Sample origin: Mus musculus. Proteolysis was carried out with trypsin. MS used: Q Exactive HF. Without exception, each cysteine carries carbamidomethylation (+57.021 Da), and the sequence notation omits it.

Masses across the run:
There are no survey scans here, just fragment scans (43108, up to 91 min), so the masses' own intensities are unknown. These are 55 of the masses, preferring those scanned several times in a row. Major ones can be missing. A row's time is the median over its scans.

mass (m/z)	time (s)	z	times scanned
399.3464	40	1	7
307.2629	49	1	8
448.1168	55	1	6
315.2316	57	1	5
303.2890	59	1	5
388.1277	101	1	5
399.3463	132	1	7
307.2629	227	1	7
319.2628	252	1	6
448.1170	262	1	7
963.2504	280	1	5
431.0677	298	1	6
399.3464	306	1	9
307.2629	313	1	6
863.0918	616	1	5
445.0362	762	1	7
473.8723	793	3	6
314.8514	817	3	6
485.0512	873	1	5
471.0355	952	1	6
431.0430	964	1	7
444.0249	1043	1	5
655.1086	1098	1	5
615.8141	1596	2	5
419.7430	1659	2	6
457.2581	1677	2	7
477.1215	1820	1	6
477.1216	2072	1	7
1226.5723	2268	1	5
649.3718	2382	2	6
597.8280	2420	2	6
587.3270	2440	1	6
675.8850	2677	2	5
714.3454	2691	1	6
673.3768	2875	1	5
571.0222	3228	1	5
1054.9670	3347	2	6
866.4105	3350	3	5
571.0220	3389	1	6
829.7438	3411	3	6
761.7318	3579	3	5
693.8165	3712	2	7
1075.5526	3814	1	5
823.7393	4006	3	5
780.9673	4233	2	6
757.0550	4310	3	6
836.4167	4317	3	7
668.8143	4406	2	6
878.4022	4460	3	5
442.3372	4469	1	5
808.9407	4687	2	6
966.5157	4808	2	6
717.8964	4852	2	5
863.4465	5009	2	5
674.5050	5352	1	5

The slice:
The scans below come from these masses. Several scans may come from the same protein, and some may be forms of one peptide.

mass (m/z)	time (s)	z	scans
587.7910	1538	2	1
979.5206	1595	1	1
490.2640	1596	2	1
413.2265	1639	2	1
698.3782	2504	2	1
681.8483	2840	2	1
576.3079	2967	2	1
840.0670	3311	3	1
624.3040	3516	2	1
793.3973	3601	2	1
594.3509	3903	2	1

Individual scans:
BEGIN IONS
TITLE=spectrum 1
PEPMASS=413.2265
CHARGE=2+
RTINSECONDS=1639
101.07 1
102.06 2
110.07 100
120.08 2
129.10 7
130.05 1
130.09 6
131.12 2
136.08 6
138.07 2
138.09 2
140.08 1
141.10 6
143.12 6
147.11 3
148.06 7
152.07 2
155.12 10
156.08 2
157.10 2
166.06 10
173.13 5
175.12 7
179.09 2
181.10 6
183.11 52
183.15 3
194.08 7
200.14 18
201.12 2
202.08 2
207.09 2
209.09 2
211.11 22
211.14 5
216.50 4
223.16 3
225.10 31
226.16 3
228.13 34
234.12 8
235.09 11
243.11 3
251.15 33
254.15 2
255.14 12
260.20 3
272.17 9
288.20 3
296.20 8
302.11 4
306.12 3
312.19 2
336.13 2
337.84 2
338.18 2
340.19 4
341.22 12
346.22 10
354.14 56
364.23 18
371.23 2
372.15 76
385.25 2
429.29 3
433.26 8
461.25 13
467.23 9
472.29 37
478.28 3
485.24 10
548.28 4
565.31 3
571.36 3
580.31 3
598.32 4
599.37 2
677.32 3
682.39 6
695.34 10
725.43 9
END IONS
Fragment annotation: 102.06 -> imm(E), 110.07 -> imm(H), 130.05 -> y1-18, 148.06 -> y1, 200.14 -> a2, 207.09 -> int. HS-18, 211.11 -> b2-17, 223.16 -> int. IH-28, 225.10 -> int. HS, 228.13 -> b2, 235.09 -> y2, 251.15 -> int. IH, 338.18 -> int. IHS, 341.22 -> b3, 354.14 -> y3-18, 364.23 -> int. LIH, 372.15 -> y3, 467.23 -> y4-18, 478.28 -> int. NLIH, 485.24 -> y4, 580.31 -> y5-18, 598.32 -> y5, 695.34 -> y6-17
Sequences that fit:
- LNLIHSE - 50%
- INILHSE - 50%
Source protein: SUMO-activating enzyme subunit 2 (Uba2, Q9Z1F9) (or a close relative)

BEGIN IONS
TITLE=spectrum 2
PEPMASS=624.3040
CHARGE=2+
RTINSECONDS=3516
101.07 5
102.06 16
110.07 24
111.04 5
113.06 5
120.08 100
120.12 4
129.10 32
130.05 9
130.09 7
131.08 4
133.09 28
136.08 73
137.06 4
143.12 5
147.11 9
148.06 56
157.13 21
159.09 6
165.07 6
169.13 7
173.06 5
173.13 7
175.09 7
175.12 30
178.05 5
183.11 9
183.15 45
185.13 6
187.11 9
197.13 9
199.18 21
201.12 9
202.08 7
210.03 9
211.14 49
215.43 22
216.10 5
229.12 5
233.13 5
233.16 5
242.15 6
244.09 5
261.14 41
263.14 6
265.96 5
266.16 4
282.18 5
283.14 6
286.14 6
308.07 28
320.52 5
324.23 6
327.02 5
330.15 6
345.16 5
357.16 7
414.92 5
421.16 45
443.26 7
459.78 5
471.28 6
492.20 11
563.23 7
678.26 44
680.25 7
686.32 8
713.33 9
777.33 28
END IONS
Fragment annotation: 102.06 -> imm(E), 130.05 -> y1-18, 148.06 -> y1, 261.14 -> y2, 286.14 -> int. ADV, 308.07 -> b2, 324.23 -> int. PLI, 345.16 -> int. CLA, 421.16 -> b3, 471.28 -> y4, 492.20 -> b4, 563.23 -> b5, 678.26 -> b6, 713.33 -> b7-64, 777.33 -> b7
Sequences that fit:
- M(ox)CLAADVPLIE - 99%
Source protein: SUMO-activating enzyme subunit 2 (Uba2, Q9Z1F9)

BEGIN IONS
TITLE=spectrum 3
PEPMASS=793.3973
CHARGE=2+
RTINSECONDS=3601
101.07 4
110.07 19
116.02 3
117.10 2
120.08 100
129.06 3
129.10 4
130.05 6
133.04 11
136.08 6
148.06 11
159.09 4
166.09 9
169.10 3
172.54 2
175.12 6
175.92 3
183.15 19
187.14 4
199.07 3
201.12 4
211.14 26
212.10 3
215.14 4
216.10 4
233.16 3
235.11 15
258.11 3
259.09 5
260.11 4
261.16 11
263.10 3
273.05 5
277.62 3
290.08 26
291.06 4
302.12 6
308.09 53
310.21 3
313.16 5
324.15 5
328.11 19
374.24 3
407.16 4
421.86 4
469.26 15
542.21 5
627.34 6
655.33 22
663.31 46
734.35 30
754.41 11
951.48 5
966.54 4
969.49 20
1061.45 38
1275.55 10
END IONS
Fragment annotation: 101.07 -> imm(Q), 110.07 -> imm(H), 120.08 -> imm(F), 130.05 -> y1-18, 133.04 -> imm(C(cam)), 148.06 -> y1, 159.09 -> imm(W), 183.15 -> int. PL-28, 211.14 -> int. PL, 216.10 -> int. SQ, 260.11 -> int. VC, 261.16 -> int. FI, 290.08 -> y2-18, 308.09 -> y2, 310.21 -> int. PLV, 324.15 -> int. HW, 407.16 -> y3, 469.26 -> b4, 627.34 -> a5, 655.33 -> b5, 754.41 -> b6, 951.48 -> b8-18, 969.49 -> b8
Sequences that fit:
- AFIHWVSQPLVCE - 99%
Source protein: Glutamine--tRNA ligase (Qars1, Q8BML9)

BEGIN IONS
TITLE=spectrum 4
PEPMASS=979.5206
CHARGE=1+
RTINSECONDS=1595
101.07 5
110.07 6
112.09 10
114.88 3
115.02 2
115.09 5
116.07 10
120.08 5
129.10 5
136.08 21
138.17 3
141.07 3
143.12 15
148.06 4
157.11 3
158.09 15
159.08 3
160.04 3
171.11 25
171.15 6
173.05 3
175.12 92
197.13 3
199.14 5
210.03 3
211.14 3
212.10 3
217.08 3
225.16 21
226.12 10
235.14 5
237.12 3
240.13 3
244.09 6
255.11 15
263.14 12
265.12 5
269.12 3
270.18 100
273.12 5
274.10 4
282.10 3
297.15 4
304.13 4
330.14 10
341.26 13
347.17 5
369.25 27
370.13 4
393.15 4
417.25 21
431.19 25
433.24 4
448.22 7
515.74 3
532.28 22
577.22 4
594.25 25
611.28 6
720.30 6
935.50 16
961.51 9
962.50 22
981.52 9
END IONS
Fragment annotation: 112.09 -> imm(R-17), 136.08 -> imm(Y), 141.07 -> int. TG-18, 143.12 -> a2, 157.11 -> y1-18, 159.08 -> int. TG, 171.11 -> b2, 171.15 -> int. VV-28, 175.12 -> y1, 199.14 -> int. VV, 235.14 -> int. VY-28, 237.12 -> int. YT-28, 263.14 -> int. VY, 265.12 -> int. YT, 270.18 -> b3, 274.10 -> int. TGD, 341.26 -> a4, 347.17 -> y3, 369.25 -> b4, 431.19 -> y4-17, 448.22 -> y4, 594.25 -> y5-17, 611.28 -> y5, 961.51 -> precursor-18, 962.50 -> precursor-17
Sequences that fit:
- GIVVYTGDR - 99%
Source protein: Sodium/potassium-transporting ATPase subunit alpha-1 (Atp1a1, Q8VDN2)

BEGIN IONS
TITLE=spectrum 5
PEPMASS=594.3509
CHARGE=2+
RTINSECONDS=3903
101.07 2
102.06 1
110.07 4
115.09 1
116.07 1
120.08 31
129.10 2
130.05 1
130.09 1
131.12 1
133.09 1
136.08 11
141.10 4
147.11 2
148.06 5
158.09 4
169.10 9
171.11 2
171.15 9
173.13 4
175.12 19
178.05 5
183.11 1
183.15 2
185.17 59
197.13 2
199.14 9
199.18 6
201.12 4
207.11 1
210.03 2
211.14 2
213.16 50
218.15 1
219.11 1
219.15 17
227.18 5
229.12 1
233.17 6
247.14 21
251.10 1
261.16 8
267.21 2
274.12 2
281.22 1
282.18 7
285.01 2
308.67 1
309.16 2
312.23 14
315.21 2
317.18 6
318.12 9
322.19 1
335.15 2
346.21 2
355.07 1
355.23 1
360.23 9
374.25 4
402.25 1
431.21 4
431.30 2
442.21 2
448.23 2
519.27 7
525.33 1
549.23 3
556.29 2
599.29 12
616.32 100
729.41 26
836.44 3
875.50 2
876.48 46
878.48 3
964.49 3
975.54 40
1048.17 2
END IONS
Fragment annotation: 120.08 -> imm(F), 141.10 -> int. PA-28, 158.09 -> y1-17, 169.10 -> int. PA, 171.15 -> int. VV-28, 175.12 -> y1, 183.15 -> int. LP-28, 185.17 -> a2, 199.14 -> int. VV, 211.14 -> int. LP, 213.16 -> b2, 219.15 -> int. VF-28, 233.17 -> int. FL-28, 247.14 -> int. VF, 261.16 -> int. FL, 274.12 -> int. LC, 282.18 -> int. LPA, 308.67 -> y5^2, 312.23 -> b3, 318.12 -> y2-17, 335.15 -> y2, 346.21 -> int. VVF, 360.23 -> int. VFL, 431.21 -> y3-17, 442.21 -> int. PALC, 448.23 -> y3, 519.27 -> y4, 599.29 -> y5-17, 616.32 -> y5, 729.41 -> y6, 876.48 -> y7, 975.54 -> y8
Sequences that fit:
- LVVFLPALCR - 99%
Source protein: Large ribosomal subunit protein eL8 (Rpl7a, P12970)

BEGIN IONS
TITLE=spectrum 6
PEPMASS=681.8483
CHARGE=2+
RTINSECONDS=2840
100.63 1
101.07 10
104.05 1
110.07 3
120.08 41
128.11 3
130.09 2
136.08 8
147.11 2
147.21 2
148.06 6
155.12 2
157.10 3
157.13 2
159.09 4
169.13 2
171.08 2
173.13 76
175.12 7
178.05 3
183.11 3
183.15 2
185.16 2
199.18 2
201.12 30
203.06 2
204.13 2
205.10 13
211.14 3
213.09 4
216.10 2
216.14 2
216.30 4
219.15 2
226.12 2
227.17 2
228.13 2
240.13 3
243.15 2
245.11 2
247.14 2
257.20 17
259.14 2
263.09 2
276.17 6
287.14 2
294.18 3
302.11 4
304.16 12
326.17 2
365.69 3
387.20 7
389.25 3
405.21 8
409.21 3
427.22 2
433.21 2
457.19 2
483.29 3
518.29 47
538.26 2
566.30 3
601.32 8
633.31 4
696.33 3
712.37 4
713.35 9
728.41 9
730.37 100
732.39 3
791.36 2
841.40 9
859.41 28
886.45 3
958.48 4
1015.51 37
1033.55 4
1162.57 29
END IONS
Fragment annotation: 120.08 -> imm(F), 148.06 -> y1, 157.10 -> int. GV, 173.13 -> a2, 183.11 -> b2-18, 201.12 -> b2, 205.10 -> int. FG, 213.09 -> int. PD, 219.15 -> int. VF-28, 247.14 -> int. VF, 287.14 -> y2-17, 304.16 -> y2, 326.17 -> int. VEP, 365.69 -> y6^2, 387.20 -> b4-18, 405.21 -> b4, 427.22 -> int. PDLT, 433.21 -> int. FGVE, 518.29 -> y4, 633.31 -> b6, 712.37 -> b7-18, 713.35 -> y6-17, 730.37 -> b7, 841.40 -> y7-18, 859.41 -> y7, 958.48 -> b9, 1015.51 -> y9, 1162.57 -> y10
Sequences that fit:
- TVFGVEPDLTRE - 99%
Source protein: Cytosolic non-specific dipeptidase (Cndp2, Q9D1A2)

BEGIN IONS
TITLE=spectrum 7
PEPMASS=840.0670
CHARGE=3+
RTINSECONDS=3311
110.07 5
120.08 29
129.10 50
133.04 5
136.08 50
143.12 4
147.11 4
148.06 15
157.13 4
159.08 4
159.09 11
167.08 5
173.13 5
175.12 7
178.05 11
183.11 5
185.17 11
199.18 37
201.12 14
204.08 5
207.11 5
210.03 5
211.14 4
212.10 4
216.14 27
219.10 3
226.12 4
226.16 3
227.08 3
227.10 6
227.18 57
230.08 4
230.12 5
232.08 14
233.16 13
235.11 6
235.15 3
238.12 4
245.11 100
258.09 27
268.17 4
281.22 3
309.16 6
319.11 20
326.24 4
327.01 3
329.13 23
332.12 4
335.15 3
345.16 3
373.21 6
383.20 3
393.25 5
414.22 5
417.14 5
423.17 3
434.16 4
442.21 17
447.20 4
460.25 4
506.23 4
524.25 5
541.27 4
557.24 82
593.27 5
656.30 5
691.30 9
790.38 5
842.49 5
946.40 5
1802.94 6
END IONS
Fragment annotation: 133.04 -> imm(C(cam)), 136.08 -> imm(Y), 148.06 -> y1, 159.08 -> int. AS, 199.18 -> a2, 204.08 -> int. CA-28, 212.10 -> int. PN, 216.14 -> int. SK, 226.16 -> int. KP, 227.10 -> y2-18, 227.18 -> b2, 232.08 -> int. CA, 245.11 -> y2, 258.09 -> int. PC, 309.16 -> int. PPN, 319.11 -> int. CAS, 326.24 -> b3, 329.13 -> int. PCA, 345.16 -> int. CAL, 373.21 -> y3, 423.17 -> int. CYV, 442.21 -> int. PCAL, 447.20 -> int. CASK, 460.25 -> y4, 524.25 -> int. PPNTN, 557.24 -> y9^2, 691.30 -> y6, 790.38 -> y7
Sequences that fit:
- LLVPCALDPPNTNCYVCASKPE - 80%
Source protein: SUMO-activating enzyme subunit 2 (Uba2, Q9Z1F9), if the peptide is right

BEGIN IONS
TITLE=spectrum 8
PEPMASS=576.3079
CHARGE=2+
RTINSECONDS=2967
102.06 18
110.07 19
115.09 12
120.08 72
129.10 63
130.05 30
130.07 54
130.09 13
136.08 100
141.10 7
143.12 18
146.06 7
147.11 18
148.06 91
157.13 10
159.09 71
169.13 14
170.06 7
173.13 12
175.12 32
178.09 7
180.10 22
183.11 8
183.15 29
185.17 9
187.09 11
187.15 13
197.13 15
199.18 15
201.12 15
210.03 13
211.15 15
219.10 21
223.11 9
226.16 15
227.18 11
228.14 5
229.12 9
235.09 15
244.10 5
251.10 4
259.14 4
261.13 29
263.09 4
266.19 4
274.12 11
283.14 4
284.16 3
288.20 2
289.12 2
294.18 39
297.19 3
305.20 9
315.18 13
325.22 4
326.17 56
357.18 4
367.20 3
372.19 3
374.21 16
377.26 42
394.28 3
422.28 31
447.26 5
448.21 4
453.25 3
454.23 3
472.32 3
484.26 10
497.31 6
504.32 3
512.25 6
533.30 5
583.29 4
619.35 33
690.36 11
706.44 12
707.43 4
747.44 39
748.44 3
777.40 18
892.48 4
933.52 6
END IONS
Fragment annotation: 102.06 -> imm(E), 130.05 -> y1-18, 148.06 -> y1, 159.09 -> imm(W), 219.10 -> y2, 226.16 -> b2, 294.18 -> int. PPV, 305.20 -> b3-18, 326.17 -> int. PLD, 394.28 -> a4, 422.28 -> b4, 504.32 -> int. PPVPL, 512.25 -> int. PLDW, 619.35 -> int. PPVPLD, 747.44 -> b7, 933.52 -> b8
Sequences that fit:
- KPPVPLDWAE - 99%
Source protein: SUMO-activating enzyme subunit 2 (Uba2, Q9Z1F9)

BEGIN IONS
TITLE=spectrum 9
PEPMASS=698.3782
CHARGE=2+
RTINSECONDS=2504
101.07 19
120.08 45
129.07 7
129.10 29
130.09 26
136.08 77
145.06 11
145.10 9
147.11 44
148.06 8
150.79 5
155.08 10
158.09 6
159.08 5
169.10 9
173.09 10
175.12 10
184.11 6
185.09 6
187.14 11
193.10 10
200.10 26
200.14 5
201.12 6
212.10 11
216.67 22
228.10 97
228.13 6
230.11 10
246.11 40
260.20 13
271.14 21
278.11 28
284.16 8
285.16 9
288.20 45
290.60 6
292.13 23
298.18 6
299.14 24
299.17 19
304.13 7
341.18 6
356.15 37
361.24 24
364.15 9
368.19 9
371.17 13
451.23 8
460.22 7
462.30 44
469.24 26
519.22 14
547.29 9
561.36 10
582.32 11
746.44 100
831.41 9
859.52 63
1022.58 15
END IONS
Fragment annotation: 101.07 -> imm(Q), 129.07 -> int. AG, 129.10 -> y1-18, 130.09 -> y1-17, 136.08 -> imm(Y), 145.06 -> b2, 145.10 -> int. TA-28, 147.11 -> y1, 155.08 -> int. TA-18, 159.08 -> int. GT, 173.09 -> int. TA, 200.14 -> int. QV-28, 201.12 -> int. VT, 212.10 -> int. GTA-18, 228.10 -> b3-18, 228.13 -> int. QV, 230.11 -> int. GTA, 246.11 -> b3, 260.20 -> y2, 285.16 -> int. GQV, 292.13 -> int. AGY, 299.14 -> b4-18, 299.17 -> int. LGQ, 356.15 -> b5-18, 361.24 -> y3, 462.30 -> y4, 519.22 -> b6-18, 561.36 -> y5, 746.44 -> y7, 859.52 -> y8, 1022.58 -> y9
Sequences that fit:
- SGTAGYLGQVTTIK - 99%
Source protein: SUMO-activating enzyme subunit 2 (Uba2, Q9Z1F9)

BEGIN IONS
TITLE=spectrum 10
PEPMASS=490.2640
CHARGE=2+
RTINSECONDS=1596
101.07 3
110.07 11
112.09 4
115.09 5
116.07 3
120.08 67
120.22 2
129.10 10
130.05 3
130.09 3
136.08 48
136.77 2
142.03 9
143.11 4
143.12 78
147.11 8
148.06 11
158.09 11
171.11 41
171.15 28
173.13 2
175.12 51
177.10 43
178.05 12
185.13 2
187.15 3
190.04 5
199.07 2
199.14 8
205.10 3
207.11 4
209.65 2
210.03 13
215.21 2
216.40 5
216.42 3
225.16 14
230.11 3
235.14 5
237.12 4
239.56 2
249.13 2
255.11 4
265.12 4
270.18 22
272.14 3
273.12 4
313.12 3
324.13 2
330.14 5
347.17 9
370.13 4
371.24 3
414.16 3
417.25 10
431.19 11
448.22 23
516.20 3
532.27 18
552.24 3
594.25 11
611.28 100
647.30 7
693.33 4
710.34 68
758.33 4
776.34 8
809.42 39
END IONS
Same neutral mass as scan 4, in a different charge state and at about the same time. The peaks in common include that scan's b2, b3, y1, y3, y4 and y5.
Fragment annotation: 112.09 -> imm(R-17), 136.08 -> imm(Y), 143.12 -> a2, 158.09 -> y1-17, 171.11 -> b2, 171.15 -> int. VV-28, 175.12 -> y1, 199.14 -> int. VV, 237.12 -> int. YT-28, 265.12 -> int. YT, 270.18 -> b3, 272.14 -> y2-18, 273.12 -> y2-17, 330.14 -> y3-17, 347.17 -> y3, 431.19 -> y4-17, 448.22 -> y4, 594.25 -> y5-17, 611.28 -> y5, 693.33 -> y6-17, 710.34 -> y6, 809.42 -> y7
Sequences that fit:
- GIVVYTGDR - 99%
Source protein: Sodium/potassium-transporting ATPase subunit alpha-1 (Atp1a1, Q8VDN2)

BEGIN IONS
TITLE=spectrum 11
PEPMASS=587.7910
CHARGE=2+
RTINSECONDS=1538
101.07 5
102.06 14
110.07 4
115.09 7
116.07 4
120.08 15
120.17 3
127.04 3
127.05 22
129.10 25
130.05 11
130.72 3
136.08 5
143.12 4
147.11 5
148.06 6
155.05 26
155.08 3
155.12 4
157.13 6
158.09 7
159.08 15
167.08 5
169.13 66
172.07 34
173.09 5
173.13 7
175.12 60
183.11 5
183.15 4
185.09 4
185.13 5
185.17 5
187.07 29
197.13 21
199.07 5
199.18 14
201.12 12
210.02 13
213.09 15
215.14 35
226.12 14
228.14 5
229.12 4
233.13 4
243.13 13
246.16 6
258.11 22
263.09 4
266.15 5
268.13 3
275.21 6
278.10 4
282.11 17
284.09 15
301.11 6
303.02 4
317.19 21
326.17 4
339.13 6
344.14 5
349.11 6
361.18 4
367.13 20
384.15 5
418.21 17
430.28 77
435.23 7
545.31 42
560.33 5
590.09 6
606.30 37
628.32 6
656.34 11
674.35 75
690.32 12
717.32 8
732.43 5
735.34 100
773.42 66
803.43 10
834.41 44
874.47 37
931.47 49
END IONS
Fragment annotation: 102.06 -> imm(E), 155.05 -> b2-17, 158.09 -> y1-17, 172.07 -> b2, 175.12 -> y1, 246.16 -> y2, 284.09 -> b3-17, 301.11 -> b3, 317.19 -> y3, 344.14 -> int. VED, 384.15 -> b4-18, 430.28 -> y4, 545.31 -> y5, 656.34 -> y6-18, 674.35 -> y6, 773.42 -> y7, 874.47 -> y8
Sequences that fit:
- GNETVEDIAAR - 99%
Source protein: Sodium/potassium-transporting ATPase subunit alpha-1 (Atp1a1, Q8VDN2) (or a close relative)

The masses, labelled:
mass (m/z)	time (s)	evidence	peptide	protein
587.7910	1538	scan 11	GNETVEDIAAR	Atp1a1 (or a close relative)
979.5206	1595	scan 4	GIVVYTGDR	Atp1a1
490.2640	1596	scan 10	GIVVYTGDR	Atp1a1
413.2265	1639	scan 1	LNLIHSE (I or L uncertain)	Uba2 (or a close relative)
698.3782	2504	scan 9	SGTAGYLGQVTTIK	Uba2
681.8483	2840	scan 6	TVFGVEPDLTRE	Cndp2
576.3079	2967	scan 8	KPPVPLDWAE	Uba2
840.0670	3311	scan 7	LLVPCALDPPNTNCYVCASKPE (uncertain)	Uba2, if the peptide is right
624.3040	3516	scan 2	M(ox)CLAADVPLIE	Uba2
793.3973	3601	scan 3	AFIHWVSQPLVCE	Qars1
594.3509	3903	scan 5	LVVFLPALCR	Rpl7a

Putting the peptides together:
- Scans 1, 2, 8 and 9: 4 peptides of SUMO-activating enzyme subunit 2 (Uba2, Q9Z1F9). These scans cover residues 128-152, 277-286 and 528-534 of its 638 residues. 1 of the peptides could also come from a close relative. Scan 7 may belong here too.
- Scans 4, 10 and 11: 2 peptides of Sodium/potassium-transporting ATPase subunit alpha-1 (Atp1a1, Q8VDN2). These scans cover residues 256-264 and 637-647 of its 1023 residues. 1 of the peptides could also come from a close relative.